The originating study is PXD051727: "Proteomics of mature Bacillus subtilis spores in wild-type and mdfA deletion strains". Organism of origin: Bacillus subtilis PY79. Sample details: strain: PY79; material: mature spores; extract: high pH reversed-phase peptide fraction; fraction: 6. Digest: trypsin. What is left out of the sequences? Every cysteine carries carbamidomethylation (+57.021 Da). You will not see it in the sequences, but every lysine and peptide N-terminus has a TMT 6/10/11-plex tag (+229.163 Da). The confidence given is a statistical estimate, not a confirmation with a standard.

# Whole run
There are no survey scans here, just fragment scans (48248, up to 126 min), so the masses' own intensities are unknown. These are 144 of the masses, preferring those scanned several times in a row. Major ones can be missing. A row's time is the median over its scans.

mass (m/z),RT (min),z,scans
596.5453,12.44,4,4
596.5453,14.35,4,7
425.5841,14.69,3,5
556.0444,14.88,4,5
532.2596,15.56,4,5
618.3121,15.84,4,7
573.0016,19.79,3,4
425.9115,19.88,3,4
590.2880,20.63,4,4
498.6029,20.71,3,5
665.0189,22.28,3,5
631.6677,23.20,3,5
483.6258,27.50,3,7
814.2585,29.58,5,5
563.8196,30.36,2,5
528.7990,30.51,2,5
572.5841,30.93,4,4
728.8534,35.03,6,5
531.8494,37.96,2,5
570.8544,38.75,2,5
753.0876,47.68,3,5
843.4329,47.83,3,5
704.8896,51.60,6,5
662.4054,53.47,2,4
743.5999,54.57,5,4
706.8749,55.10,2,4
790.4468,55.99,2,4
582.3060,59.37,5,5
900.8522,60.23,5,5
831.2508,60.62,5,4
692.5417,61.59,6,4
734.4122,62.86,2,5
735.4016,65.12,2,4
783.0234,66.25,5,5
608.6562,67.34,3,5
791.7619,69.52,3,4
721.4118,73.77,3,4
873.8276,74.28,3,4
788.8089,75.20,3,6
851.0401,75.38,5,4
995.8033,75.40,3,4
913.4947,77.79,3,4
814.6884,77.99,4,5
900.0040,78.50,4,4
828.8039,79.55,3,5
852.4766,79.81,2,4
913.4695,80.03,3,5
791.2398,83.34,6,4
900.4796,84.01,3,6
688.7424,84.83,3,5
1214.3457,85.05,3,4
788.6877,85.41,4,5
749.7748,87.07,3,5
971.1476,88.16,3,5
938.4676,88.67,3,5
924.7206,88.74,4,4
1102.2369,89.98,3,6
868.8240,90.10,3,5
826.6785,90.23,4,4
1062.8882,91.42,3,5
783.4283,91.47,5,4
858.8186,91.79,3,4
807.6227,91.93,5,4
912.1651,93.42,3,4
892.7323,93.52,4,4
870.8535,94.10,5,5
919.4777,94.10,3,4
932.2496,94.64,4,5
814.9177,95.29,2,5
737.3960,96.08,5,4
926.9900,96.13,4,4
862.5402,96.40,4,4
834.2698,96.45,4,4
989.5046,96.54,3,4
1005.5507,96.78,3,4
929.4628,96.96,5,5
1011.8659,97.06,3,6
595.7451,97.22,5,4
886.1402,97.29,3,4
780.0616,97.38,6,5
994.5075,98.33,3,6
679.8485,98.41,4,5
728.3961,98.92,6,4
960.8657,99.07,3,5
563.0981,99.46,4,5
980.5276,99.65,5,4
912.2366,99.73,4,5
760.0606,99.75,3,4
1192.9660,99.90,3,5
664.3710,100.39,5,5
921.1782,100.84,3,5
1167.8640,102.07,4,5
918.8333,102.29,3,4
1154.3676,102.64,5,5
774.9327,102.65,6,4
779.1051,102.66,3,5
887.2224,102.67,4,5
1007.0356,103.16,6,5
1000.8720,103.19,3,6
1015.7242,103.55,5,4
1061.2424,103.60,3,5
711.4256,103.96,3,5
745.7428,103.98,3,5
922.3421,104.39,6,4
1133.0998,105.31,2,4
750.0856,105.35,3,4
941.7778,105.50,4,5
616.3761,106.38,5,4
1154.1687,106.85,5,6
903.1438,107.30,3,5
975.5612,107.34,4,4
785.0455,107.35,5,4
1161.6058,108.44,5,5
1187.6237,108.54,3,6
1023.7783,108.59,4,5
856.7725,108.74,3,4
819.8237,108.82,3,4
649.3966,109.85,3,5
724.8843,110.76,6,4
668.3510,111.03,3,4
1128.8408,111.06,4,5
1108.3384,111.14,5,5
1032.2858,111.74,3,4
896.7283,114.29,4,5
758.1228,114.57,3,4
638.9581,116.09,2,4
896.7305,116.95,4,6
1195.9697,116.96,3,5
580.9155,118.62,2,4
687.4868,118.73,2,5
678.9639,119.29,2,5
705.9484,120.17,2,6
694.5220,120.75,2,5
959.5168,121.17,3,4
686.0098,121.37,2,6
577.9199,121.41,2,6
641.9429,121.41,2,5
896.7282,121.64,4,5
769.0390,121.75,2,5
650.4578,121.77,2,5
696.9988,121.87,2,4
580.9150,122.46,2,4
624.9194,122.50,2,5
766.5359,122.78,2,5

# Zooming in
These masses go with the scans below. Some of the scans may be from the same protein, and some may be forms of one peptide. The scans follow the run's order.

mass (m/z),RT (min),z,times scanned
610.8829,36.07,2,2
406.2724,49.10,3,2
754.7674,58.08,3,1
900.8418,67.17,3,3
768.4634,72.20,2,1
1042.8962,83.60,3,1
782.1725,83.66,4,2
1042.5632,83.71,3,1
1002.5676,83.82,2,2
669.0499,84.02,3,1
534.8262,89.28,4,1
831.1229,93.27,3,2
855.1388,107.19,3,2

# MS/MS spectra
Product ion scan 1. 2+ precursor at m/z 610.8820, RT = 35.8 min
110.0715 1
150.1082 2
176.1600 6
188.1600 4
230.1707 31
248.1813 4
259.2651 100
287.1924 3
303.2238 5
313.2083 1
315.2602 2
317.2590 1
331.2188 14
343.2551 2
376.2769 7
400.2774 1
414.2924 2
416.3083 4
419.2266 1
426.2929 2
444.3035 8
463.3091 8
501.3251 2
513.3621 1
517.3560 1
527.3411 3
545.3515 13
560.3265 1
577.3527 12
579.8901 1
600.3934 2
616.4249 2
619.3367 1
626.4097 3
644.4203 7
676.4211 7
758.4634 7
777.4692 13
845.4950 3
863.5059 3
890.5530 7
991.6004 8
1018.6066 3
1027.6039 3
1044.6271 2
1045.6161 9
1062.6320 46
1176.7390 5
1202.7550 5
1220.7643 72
First choice: TITVNSK
P(correct): 0.99
Next best: none
From: Cell shape-determining protein Mbl (mbl, P39751)
Fragment matches:
- precursor, 1220.76
- tag ion, 230.17
- b1, 331.22
- y5, 777.47
- b3, 545.35
- y3, 577.35
- b2, 444.30
- y2, 463.31
- y4, 676.42
- y6, 890.55
- y1, 376.28
- b5, 758.46
- b4, 644.42
- a1, 303.22
- a2, 416.31
- b3-H2O, 527.34
- b6, 845.50
- b4-H2O, 626.41
- a4, 616.42
- b2-H2O, 426.29
- a3, 517.36
- y3-NH3, 560.33

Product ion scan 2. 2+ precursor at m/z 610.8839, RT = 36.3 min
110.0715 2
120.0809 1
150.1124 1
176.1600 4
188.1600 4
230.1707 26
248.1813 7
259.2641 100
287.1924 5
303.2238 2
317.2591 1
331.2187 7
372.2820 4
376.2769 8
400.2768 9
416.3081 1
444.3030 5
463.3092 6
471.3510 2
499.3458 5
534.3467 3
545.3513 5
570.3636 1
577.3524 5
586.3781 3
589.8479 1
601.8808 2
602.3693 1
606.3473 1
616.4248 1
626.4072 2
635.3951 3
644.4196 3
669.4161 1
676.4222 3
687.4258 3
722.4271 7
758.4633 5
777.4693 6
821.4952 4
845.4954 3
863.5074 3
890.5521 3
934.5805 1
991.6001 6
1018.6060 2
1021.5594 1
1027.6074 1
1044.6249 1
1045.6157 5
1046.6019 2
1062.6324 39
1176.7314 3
Same precursor as scan 1. Shared peaks include scan 1's b5, b6, y1, y2, y3, y4, y5 and y6.
First choice: TITVNSK
P(correct): 0.99
Next best: none
From: Cell shape-determining protein Mbl (mbl, P39751)
Fragment matches:
- tag ion, 230.17
- y1, 376.28
- b1, 331.22
- y5, 777.47
- y2, 463.31
- y3, 577.35
- b3, 545.35
- b5, 758.46
- b2, 444.30
- b6, 845.50
- b4, 644.42
- y4, 676.42
- y6, 890.55
- a1, 303.22
- precursor-H2O²⁺, 601.88
- b4-H2O, 626.41
- a4, 616.42
- a2, 416.31
- precursor-NH3²⁺, 602.37

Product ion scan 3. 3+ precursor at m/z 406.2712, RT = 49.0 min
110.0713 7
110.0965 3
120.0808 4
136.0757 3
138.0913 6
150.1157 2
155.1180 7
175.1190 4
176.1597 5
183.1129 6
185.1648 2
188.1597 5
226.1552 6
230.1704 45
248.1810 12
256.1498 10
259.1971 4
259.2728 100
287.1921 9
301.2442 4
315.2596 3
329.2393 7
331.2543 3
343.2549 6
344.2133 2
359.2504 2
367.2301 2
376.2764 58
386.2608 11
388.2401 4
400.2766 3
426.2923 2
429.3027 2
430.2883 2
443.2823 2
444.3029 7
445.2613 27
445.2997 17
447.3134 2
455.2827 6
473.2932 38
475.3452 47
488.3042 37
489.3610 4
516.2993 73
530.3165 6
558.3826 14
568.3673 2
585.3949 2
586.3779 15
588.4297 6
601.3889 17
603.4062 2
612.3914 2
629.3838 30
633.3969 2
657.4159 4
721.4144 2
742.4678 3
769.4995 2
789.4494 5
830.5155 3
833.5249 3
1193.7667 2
First choice: GTGALIVK
P(correct): 0.98
Next best: none
From: Putative cysteine desulfurase IscS 2 (iscS2, O34874)
Fragment matches:
- b4, 516.30
- y1, 376.28
- y2, 475.35
- tag ion, 230.17
- a4, 488.30
- b5, 629.38
- b3, 445.26
- a5, 601.39
- b1, 287.19
- y3, 588.43
- a1, 259.20
- b2, 388.24
- b6, 742.47
- y1-NH3, 359.25

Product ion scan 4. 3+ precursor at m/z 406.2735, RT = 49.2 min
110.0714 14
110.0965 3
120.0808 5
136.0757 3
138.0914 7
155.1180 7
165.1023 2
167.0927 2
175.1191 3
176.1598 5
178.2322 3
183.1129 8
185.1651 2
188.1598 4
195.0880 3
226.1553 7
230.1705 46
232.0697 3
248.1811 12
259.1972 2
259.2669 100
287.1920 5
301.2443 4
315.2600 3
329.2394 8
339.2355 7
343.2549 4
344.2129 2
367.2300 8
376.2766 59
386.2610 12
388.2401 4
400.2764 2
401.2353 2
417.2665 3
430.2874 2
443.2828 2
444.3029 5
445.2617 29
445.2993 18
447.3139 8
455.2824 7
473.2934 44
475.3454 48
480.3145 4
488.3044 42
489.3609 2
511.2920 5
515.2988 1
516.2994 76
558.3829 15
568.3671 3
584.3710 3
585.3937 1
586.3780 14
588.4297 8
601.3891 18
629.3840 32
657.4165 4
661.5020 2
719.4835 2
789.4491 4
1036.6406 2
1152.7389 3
Same precursor as scan 3 and at about the same time. Recurring here: scan 3's b1, b2, b3, b4, b5, y1, y2 and y3.
First choice: GTGALIVK
P(correct): 0.98
Next best: none
From: Putative cysteine desulfurase IscS 2 (iscS2, O34874)
Fragment matches:
- b4, 516.30
- y1, 376.28
- y2, 475.35
- tag ion, 230.17
- a4, 488.30
- b5, 629.38
- b3, 445.26
- a5, 601.39
- y3, 588.43
- b1, 287.19
- b2, 388.24
- a3, 417.27
- a1, 259.20

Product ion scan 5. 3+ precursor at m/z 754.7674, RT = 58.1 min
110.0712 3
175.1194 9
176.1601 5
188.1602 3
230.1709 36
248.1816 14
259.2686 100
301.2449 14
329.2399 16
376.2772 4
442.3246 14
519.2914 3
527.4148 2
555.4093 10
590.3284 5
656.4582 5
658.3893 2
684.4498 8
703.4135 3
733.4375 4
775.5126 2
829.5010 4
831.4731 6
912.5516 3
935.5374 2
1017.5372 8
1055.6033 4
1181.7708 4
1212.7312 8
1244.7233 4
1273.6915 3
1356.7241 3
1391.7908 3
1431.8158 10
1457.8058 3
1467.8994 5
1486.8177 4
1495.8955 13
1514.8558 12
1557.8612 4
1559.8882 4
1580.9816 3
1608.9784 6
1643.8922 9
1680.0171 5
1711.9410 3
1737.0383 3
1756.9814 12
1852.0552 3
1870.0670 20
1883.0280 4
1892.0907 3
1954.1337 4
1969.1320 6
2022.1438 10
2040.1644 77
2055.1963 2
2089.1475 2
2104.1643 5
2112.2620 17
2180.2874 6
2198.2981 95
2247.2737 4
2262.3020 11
First choice: VLLEM(ox)GKGEQIAGSSIR
P(correct): 0.99
Next best: none
From: Putative cysteine desulfurase IscS 2 (iscS2, O34874)
Fragment matches:
- tag ion, 230.17
- b14-H2O, 1870.07
- b1, 329.24
- a1, 301.24
- b2, 442.32
- b10-CH4SO, 1495.90
- y13-CH4SO, 1514.86
- y15-CH4SO, 1756.98
- precursor, 2262.30
- b3, 555.41
- y1, 175.12
- y14-CH4SO, 1643.89
- y10, 1017.54
- b4, 684.45
- b11-CH4SO, 1608.98
- b12-CH4SO, 1680.02
- y6, 590.33
- a4, 656.46
- precursor-CH4SO³⁺, 733.44
- b7-CH4SO, 1181.77
- b10, 1559.89
- y7, 703.41
- b13-CH4SO, 1737.04
- y5, 519.29
- a3, 527.41
- b14-H2O²⁺, 935.54

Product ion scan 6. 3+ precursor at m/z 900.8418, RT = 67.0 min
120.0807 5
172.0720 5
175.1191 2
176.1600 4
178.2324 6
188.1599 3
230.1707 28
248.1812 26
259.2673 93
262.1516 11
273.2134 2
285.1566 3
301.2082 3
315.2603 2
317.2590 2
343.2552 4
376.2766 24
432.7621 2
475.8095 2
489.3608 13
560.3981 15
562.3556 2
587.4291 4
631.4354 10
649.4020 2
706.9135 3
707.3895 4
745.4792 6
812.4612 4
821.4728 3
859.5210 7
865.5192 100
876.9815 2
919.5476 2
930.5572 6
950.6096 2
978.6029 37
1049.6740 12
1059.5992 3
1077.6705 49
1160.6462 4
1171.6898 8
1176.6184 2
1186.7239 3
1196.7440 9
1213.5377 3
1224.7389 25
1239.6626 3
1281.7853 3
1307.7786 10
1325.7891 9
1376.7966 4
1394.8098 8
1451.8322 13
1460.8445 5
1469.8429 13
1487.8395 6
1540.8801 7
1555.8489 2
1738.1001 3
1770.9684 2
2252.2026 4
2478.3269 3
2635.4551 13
First choice: KYDIVFTSGATEANNAALK
P(correct): 0.99
Next best: none
From: Putative cysteine desulfurase IscS 2 (iscS2, O34874)
Fragment matches:
- b3, 865.52
- b5, 1077.67
- b4, 978.60
- tag ion, 230.17
- b6, 1224.74
- y1, 376.28
- y3, 560.40
- y2, 489.36
- b9-H2O, 1451.83
- b9, 1469.84
- a5, 1049.67
- y4, 631.44
- b7-H2O, 1307.78
- a6, 1196.74
- b7, 1325.79
- b8-H2O, 1394.81
- b10, 1540.88
- y6, 859.52
- y7, 930.56
- y5, 745.48
- Imm-F, 120.08
- b11-H2O²⁺, 812.46
- y9, 1160.65
- b1, 587.43
- b11²⁺, 821.47
- y8, 1059.60
- b8²⁺, 706.91
- b12, 1770.97
- a4, 950.61
- b12-H2O²⁺, 876.98

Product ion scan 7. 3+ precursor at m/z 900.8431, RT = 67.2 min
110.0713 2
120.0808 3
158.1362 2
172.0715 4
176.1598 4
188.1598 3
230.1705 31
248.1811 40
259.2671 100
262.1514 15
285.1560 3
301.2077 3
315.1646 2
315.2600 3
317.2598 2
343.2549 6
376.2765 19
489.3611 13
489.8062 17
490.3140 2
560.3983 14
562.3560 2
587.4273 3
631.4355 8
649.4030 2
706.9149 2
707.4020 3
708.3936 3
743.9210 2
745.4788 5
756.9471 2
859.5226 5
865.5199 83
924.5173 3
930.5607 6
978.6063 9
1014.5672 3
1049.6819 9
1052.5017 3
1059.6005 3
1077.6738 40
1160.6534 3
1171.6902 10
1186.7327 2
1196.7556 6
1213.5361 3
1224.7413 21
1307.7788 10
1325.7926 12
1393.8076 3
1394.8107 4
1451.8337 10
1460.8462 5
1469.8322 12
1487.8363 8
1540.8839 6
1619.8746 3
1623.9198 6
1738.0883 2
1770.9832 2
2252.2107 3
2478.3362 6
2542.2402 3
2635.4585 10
The same precursor as scan 6 and at about the same time. The peaks in common include that scan's y2, y3, y4, y5, y6, y7, y8 and y9.
First choice: KYDIVFTSGATEANNAALK
P(correct): 0.99
Next best: none
From: Putative cysteine desulfurase IscS 2 (iscS2, O34874)
Fragment matches:
- b3, 865.52
- b5, 1077.67
- tag ion, 230.17
- b6, 1224.74
- y1, 376.28
- b4²⁺, 489.81
- y3, 560.40
- y2, 489.36
- b9, 1469.83
- b7, 1325.79
- b9-H2O, 1451.83
- b7-H2O, 1307.78
- a5, 1049.68
- b4, 978.61
- y4, 631.44
- b11-H2O, 1623.92
- b10, 1540.88
- y7, 930.56
- y6, 859.52
- y5, 745.48
- b8-H2O, 1394.81
- y9, 1160.65
- Imm-F, 120.08
- b1, 587.43
- y8, 1059.60
- b8²⁺, 706.91
- b12, 1770.98

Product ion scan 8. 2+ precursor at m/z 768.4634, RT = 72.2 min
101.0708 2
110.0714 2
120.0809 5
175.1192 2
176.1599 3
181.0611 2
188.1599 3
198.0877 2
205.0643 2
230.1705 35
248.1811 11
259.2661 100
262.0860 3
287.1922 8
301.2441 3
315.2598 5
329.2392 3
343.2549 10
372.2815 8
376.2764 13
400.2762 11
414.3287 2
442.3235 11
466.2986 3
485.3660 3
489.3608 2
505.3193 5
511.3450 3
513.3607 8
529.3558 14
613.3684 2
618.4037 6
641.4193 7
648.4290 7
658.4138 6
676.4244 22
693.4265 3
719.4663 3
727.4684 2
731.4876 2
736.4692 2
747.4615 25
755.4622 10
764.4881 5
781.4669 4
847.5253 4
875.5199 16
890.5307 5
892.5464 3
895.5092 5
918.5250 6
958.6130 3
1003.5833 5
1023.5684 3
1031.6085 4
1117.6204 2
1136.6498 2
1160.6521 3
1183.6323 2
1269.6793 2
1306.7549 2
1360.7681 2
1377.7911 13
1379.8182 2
First choice: GLLQNYLEK
P(correct): 0.99
Next best: none
From: Transcriptional regulatory protein YxdJ (yxdJ, P42421)
Fragment matches:
- tag ion, 230.17
- y1, 376.28
- b2, 400.28
- b5, 755.46
- b3, 513.36
- b1, 287.19
- a2, 372.28
- b4, 641.42
- b6, 918.53
- y3, 618.40
- a6, 890.53
- y2, 505.32
- y5, 895.51
- b7, 1031.61
- y4, 781.47
- a3, 485.37
- b8, 1160.65
- y6, 1023.57
- Imm-Q, 101.07
- y7, 1136.65
- a5, 727.47

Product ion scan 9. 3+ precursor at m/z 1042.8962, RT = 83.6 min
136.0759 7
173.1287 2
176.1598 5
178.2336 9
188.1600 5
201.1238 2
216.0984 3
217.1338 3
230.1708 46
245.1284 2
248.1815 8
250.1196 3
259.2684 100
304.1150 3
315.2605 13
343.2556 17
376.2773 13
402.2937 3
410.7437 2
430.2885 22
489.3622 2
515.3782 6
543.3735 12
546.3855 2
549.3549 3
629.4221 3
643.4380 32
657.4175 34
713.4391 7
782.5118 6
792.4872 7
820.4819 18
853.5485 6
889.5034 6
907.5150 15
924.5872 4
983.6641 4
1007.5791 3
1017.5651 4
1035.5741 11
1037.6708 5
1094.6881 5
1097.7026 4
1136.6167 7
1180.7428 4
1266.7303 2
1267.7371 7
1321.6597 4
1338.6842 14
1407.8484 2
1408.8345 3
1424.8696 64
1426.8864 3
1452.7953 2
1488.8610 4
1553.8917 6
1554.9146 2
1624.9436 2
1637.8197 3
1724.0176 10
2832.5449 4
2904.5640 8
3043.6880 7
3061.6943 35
First choice: ISLNYSQTSDVAEPFM(ox)NALRPGIK selected as M+1
P(correct): 0.98
Next best: none
From: Putative cysteine desulfurase IscS 2 (iscS2, O34874)
Fragment matches:
- y11-CH4SO, 1424.87
- tag ion, 230.17
- b4, 657.42
- y4, 643.44
- b2, 430.29
- b5, 820.48
- b1, 343.26
- b6, 907.52
- b10, 1338.68
- a1, 315.26
- y1, 376.28
- b3, 543.37
- b7, 1035.57
- y14-CH4SO, 1724.02
- a5, 792.49
- Imm-Y, 136.08
- b8, 1136.62
- b6-H2O, 889.50
- a3, 515.38
- y5-NH3, 782.51
- y11, 1488.86
- y8, 1097.70
- y9-CH4SO, 1180.74
- y7, 983.66
- b7-H2O, 1017.57
- b10-NH3, 1321.66
- y8²⁺, 549.35
- a2, 402.29
- a4, 629.42
- a7, 1007.58
- b13, 1637.82
- internal PF-CO, 217.13
- internal TSD, 304.12
- internal SQ, 216.10
- y3, 546.39
- y13-CH4SO, 1624.94
- internal SL, 201.12
- internal PF, 245.13
- internal SL-CO, 173.13
- y2, 489.36

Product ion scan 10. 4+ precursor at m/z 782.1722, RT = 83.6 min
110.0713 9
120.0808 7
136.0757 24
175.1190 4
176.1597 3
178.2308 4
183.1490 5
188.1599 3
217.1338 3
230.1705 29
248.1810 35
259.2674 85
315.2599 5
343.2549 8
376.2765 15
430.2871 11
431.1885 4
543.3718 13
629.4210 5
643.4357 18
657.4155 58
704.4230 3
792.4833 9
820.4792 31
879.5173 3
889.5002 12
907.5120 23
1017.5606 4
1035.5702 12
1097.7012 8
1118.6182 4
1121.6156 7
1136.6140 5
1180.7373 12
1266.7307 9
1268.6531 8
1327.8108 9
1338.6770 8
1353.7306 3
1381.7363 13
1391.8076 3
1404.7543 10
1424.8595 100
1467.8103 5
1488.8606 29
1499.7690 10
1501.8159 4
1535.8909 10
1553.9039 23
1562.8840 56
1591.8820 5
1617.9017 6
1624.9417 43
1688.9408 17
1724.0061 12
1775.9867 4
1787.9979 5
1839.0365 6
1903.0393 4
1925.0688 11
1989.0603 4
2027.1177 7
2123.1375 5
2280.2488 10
First choice: ISLNYSQTSDVAEPFM(ox)NALRPGIK
P(correct): 0.99
Next best: none
From: Putative cysteine desulfurase IscS 2 (iscS2, O34874)
Fragment matches:
- y11-CH4SO, 1424.86
- b4, 657.42
- y13-CH4SO, 1624.94
- b5, 820.48
- y11, 1488.86
- tag ion, 230.17
- Imm-Y, 136.08
- y12-CH4SO, 1553.90
- b6, 907.51
- y4, 643.44
- y13, 1688.94
- y1, 376.28
- b3, 543.37
- y9-CH4SO, 1180.74
- b7, 1035.57
- b6-H2O, 889.50
- y14-CH4SO, 1724.01
- b2, 430.29
- y10-CH4SO, 1327.81
- a5, 792.48
- b10, 1338.68
- b1, 343.25
- y8, 1097.70
- Imm-F, 120.08
- y17-CH4SO, 2027.12
- y15-CH4SO, 1839.04
- y12, 1617.90
- b8, 1136.61
- a1, 315.26
- y14, 1788.00
- a4, 629.42
- b7-H2O, 1017.56
- y15, 1903.04
- a6, 879.52
- y10, 1391.81

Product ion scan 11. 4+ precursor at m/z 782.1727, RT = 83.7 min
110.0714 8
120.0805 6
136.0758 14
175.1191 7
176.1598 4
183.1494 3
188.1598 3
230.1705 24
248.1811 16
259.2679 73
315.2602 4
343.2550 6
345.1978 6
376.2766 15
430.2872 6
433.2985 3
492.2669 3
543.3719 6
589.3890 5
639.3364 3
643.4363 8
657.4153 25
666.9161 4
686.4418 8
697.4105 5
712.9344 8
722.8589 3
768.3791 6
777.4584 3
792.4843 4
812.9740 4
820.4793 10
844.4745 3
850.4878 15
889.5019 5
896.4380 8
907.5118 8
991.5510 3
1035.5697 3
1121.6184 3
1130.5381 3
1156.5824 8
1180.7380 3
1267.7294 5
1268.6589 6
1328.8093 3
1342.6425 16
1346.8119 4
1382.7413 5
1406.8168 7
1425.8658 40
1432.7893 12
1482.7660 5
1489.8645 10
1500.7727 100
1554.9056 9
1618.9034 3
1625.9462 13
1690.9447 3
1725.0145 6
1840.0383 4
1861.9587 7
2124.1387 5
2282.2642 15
The same precursor as scan 10 and at about the same time. Recurring here: that scan's b2, b3, b4, b5, b6, b7, y1 and y4.
First choice: ISLNYSQTSDVAEPFM(ox)NALRPGIK
P(correct): 0.90
Next best: none
From: Putative cysteine desulfurase IscS 2 (iscS2, O34874)
Fragment matches:
- b4, 657.42
- tag ion, 230.17
- y1, 376.28
- Imm-Y, 136.08
- b5, 820.48
- b6, 907.51
- y4, 643.44
- Imm-F, 120.08
- b1, 343.26
- b3, 543.37
- b2, 430.29
- b6-H2O, 889.50
- a5, 792.48
- a1, 315.26
- y9-CH4SO, 1180.74
- b7, 1035.57
Probably mixed in: DFFEQFSM(ox)IR (2+), giving y1 175.12, b2 492.27, b3 639.34, b4 768.38, b5 896.44, b7 1130.54

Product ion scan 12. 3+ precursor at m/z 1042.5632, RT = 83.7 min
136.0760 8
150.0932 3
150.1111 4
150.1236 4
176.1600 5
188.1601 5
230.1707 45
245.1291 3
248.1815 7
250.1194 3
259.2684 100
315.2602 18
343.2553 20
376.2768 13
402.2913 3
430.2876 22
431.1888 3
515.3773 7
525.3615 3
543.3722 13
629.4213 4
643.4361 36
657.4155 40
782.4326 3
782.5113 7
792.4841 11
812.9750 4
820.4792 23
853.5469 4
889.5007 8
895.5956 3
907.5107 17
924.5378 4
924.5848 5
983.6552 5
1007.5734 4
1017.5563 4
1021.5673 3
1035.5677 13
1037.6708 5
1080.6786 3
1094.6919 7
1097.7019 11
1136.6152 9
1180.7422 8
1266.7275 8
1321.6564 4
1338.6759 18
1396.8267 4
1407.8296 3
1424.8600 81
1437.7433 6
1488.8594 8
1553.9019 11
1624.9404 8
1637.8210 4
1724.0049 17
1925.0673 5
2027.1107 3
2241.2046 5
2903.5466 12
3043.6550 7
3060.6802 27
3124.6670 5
The same neutral mass as scan 11, at another charge and at about the same time. Shared peaks include that scan's b2, b3, b4, b5, b6, b7, y1 and y4.
First choice: ISLNYSQTSDVAEPFM(ox)NALRPGIK
P(correct): 0.99
Next best: none
From: Putative cysteine desulfurase IscS 2 (iscS2, O34874)
Fragment matches:
- y11-CH4SO, 1424.86
- tag ion, 230.17
- b4, 657.42
- y4, 643.44
- b5, 820.48
- b2, 430.29
- b1, 343.26
- a1, 315.26
- b10, 1338.68
- b6, 907.51
- y14-CH4SO, 1724.00
- b7, 1035.57
- b3, 543.37
- y1, 376.28
- a5, 792.48
- y12-CH4SO, 1553.90
- y8, 1097.70
- b8, 1136.62
- y9-CH4SO, 1180.74
- b6-H2O, 889.50
- Imm-Y, 136.08
- y13-CH4SO, 1624.94
- y11, 1488.86
- y5-NH3, 782.51
- a3, 515.38
- b11, 1437.74
- y7, 983.66
- a7, 1007.57
- a4, 629.42
- b13, 1637.82
- b10-NH3, 1321.66
- b7-H2O, 1017.56
- y17-CH4SO, 2027.11
- a2, 402.29
- y8-NH3, 1080.68
- y6-NH3, 895.60
- internal PF, 245.13
- b3-H2O, 525.36

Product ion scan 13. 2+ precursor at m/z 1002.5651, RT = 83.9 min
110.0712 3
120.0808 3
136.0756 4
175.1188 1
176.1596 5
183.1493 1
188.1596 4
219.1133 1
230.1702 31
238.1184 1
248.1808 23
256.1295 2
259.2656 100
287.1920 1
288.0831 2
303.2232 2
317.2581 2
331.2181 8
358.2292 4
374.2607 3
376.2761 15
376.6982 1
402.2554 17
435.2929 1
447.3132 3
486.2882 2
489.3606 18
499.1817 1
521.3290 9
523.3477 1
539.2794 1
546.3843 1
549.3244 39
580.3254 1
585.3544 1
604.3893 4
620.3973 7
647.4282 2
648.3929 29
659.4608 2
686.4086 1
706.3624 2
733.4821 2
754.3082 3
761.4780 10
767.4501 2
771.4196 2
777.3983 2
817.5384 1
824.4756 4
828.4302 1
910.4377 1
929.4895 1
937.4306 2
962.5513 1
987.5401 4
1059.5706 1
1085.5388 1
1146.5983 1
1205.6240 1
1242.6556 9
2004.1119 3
First choice: QAGVADGTIYLYFK
P(correct): 0.90
Next best: none
From: Fatty acid metabolism regulator protein (fadR, P94548)
Fragment matches:
- tag ion, 230.17
- y1, 376.28
- b1, 358.23
- Imm-Y, 136.08
- precursor, 2004.11
- Imm-F, 120.08
- b6, 771.42
- b3, 486.29
- y3, 686.41
- b8, 929.49
- y2, 523.35
- b4, 585.35
- y5, 962.55
Probably mixed in: TAFVIPSAYGYDIK (2+), giving b2 402.26, y2 489.36, b3 549.32, y3 604.39, b4 648.39, b5 761.48, y4 767.45, y5 824.48, y6 987.54, y9 1242.66

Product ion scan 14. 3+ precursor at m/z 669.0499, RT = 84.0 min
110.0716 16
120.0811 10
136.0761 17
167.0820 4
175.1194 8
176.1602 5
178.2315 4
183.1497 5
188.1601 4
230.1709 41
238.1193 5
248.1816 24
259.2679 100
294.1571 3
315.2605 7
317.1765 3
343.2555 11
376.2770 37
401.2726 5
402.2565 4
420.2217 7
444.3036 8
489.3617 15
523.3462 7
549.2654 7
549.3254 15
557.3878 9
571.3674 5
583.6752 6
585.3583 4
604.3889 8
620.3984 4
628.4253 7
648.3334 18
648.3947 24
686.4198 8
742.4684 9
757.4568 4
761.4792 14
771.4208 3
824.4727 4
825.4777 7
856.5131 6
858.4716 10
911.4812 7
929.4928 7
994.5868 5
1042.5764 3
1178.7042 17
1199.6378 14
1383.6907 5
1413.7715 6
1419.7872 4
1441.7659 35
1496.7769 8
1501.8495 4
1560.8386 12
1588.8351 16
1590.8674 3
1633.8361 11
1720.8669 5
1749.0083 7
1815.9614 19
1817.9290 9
First choice: QAGVADGTIYLYFK selected as M+1
P(correct): 0.80
Next best: other (0.20)
From: Fatty acid metabolism regulator protein (fadR, P94548), if the peptide is right
Fragment matches:
- tag ion, 230.17
- y1, 376.28
- Imm-Y, 136.08
- Imm-F, 120.08
- b8, 929.49
- y2, 523.35
- b8-H2O, 911.48
- a2, 401.27
- b4, 585.36
- y10, 1419.79
- b6, 771.42
- b9, 1042.58

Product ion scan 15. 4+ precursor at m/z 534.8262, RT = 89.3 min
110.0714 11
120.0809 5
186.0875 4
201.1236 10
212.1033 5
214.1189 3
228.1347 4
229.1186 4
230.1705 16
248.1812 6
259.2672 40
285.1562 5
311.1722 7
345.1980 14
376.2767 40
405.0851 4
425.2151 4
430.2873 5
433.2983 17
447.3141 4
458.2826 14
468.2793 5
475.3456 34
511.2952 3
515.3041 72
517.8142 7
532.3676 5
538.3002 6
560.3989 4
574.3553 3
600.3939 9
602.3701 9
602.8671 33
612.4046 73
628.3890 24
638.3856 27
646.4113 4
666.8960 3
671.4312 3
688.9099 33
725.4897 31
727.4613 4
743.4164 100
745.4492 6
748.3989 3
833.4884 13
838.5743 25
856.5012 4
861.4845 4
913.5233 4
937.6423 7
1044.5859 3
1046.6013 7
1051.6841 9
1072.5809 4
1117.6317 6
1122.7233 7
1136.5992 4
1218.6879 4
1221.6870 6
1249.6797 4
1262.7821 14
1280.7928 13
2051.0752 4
First choice: DIGIDLGTANVLIHVK
P(correct): 0.99
Next best: none
From: Cell shape-determining protein Mbl (mbl, P39751)
Fragment matches:
- b5, 743.42
- y3, 612.40
- b3, 515.30
- y1, 376.28
- y2, 475.35
- y4, 725.49
- y5, 838.57
- b4, 628.39
- tag ion, 230.17
- y10-H2O, 1262.78
- b1, 345.20
- b2, 458.28
- y10, 1280.79
- Imm-H, 110.07
- internal ID-CO, 201.12
- a4, 600.39
- y7, 1051.68
- y8, 1122.72
- y6, 937.64
- internal ANV, 285.16
- a2, 430.29
- internal ID, 229.12
- b7, 913.52
- b6, 856.50
- internal AN, 186.09
- internal NV, 214.12

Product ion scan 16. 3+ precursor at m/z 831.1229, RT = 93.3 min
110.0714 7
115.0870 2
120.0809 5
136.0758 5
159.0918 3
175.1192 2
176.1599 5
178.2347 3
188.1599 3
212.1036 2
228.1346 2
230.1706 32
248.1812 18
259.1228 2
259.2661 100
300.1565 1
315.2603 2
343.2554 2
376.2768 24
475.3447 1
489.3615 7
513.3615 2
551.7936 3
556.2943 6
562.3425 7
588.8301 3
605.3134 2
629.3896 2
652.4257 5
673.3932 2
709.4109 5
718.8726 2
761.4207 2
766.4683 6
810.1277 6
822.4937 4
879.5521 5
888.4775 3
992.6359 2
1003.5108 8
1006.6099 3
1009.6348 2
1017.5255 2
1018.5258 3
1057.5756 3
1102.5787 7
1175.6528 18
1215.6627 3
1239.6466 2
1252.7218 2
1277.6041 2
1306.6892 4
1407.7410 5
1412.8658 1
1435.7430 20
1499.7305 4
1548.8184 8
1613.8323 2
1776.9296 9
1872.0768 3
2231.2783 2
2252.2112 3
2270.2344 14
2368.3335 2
First choice: M(ox)AGDKFDMEILNYIK
P(correct): 0.99
Next best: none
From: Cell shape-determining protein Mbl (mbl, P39751)
Fragment matches:
- tag ion, 230.17
- y1, 376.28
- b7-CH4SO, 1175.65
- b10-CH4SO, 1548.82
- y2, 489.36
- b4-CH4SO, 556.29
- y4, 766.47
- Imm-F, 120.08
- Imm-Y, 136.08
- y3, 652.43
- y5, 879.55
- b9, 1499.73
- b8-CH4SO, 1306.69
- y11, 1872.08
- b7, 1239.65
- y8, 1252.72
- y6, 992.64

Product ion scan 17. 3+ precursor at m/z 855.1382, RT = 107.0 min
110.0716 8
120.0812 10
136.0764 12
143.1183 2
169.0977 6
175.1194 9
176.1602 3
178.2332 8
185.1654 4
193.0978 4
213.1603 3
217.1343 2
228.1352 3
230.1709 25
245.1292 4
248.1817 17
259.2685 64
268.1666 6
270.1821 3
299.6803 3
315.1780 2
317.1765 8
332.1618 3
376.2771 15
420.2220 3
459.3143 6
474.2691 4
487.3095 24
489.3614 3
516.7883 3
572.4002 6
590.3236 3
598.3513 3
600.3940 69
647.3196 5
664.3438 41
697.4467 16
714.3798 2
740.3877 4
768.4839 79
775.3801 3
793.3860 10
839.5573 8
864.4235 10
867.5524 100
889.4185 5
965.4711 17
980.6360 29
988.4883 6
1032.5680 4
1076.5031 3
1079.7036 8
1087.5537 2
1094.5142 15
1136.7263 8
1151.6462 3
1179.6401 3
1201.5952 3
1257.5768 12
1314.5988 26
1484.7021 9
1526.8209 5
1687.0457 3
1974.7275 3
First choice: TGVIPAVIVGIGYETAEPFSSAR
P(correct): 0.99
Next best: none
From: Ferri-bacillibactin esterase BesA (besA, O32102)
Fragment matches:
- b7, 867.55
- b6, 768.48
- b4, 600.39
- y6, 664.34
- b8, 980.64
- y12, 1314.60
- tag ion, 230.17
- b3, 487.31
- y9, 965.47
- b5, 697.45
- y10, 1094.51
- Imm-Y, 136.08
- y11, 1257.58
- Imm-F, 120.08
- y8, 864.42
- y7, 793.39
- y14, 1484.70
- y1, 175.12
- b9, 1079.70
- b10, 1136.73
- a7, 839.56
- a3, 459.31
- a4, 572.40
- internal PA, 169.10
- internal PAV, 268.17
- y6-NH3, 647.32
- internal VI-CO, 185.17
- internal PF, 245.13
- y7-H2O, 775.38
- y10-H2O, 1076.50
- internal PFS, 332.16
- internal GIG, 228.14
- internal GVI, 270.18
- internal VI, 213.16
- y4, 420.22
- internal PF-CO, 217.13
- y3-H2O, 315.18
Probably mixed in: RPDYISAFWNVVNWDEVAR (3+), giving y4 474.27, b3 598.35, y7 889.42, y8 988.49, b7 1032.57, y9 1087.55, b8 1179.64, y10 1201.60

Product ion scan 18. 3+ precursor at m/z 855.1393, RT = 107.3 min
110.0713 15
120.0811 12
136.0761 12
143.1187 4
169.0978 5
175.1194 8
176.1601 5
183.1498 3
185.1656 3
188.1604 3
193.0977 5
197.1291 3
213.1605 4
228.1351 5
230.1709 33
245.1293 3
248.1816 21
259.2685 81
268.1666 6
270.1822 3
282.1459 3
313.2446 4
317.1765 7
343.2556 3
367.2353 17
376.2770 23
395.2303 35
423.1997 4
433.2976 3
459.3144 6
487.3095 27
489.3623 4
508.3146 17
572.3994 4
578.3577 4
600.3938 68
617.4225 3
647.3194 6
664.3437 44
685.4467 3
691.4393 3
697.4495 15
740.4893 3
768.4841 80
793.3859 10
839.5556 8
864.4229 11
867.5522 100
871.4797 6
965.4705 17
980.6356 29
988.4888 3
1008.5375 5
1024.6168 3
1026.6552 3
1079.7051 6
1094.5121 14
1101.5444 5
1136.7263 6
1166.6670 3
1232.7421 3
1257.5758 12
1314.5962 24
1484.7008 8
Same precursor as scan 17 and at about the same time. Recurring here: scan 17's y6, y7, y8, y9, y10, y11, y12 and y14.
First choice: TGVIPAVIVGIGYETAEPFSSAR
P(correct): 0.99
Next best: none
From: Ferri-bacillibactin esterase BesA (besA, O32102)
Fragment matches:
- b7, 867.55
- b6, 768.48
- b4, 600.39
- y6, 664.34
- tag ion, 230.17
- b8, 980.64
- b3, 487.31
- y12, 1314.60
- y9, 965.47
- internal GVIP, 367.24
- b5, 697.45
- y10, 1094.51
- y11, 1257.58
- Imm-Y, 136.08
- Imm-F, 120.08
- y8, 864.42
- y7, 793.39
- y1, 175.12
- y14, 1484.70
- a7, 839.56
- b10, 1136.73
- y6-NH3, 647.32
- b9, 1079.71
- a3, 459.31
- internal PAV, 268.17
- internal PA, 169.10
- internal GIG, 228.14
- a4, 572.40
- internal VI, 213.16
- internal PF, 245.13
- internal VI-CO, 185.17
- internal GVI, 270.18
- a6, 740.49

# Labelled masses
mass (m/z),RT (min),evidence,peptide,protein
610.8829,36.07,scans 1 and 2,TITVNSK,mbl
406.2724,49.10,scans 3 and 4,GTGALIVK,iscS2
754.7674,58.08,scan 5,VLLEM(ox)GKGEQIAGSSIR,iscS2
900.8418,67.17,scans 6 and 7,KYDIVFTSGATEANNAALK,iscS2
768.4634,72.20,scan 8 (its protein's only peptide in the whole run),GLLQNYLEK,yxdJ (rests on one peptide)
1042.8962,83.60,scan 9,ISLNYSQTSDVAEPFM(ox)NALRPGIK selected as M+1,iscS2
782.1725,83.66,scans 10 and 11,ISLNYSQTSDVAEPFM(ox)NALRPGIK,iscS2
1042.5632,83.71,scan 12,ISLNYSQTSDVAEPFM(ox)NALRPGIK,iscS2
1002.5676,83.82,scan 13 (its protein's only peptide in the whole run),QAGVADGTIYLYFK,fadR (rests on one peptide)
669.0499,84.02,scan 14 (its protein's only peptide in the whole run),QAGVADGTIYLYFK selected as M+1 (uncertain),"fadR, if the peptide is right (rests on one peptide)"
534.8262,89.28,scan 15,DIGIDLGTANVLIHVK,mbl
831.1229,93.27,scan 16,M(ox)AGDKFDMEILNYIK,mbl
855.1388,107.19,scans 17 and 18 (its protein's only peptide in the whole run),TGVIPAVIVGIGYETAEPFSSAR,besA (rests on one peptide)

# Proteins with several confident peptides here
- Scans 1, 2, 15 and 16: 3 peptides of Cell shape-determining protein Mbl (mbl, P39751). These scans cover residues 5-20, 177-191 and 236-242 of its 333 residues.
- Scans 3, 4, 5, 6, 7, 9, 10, 11 and 12: 4 peptides of Putative cysteine desulfurase IscS 2 (iscS2, O34874). These scans cover residues 60-78, 208-215 and 334-374 of its 381 residues.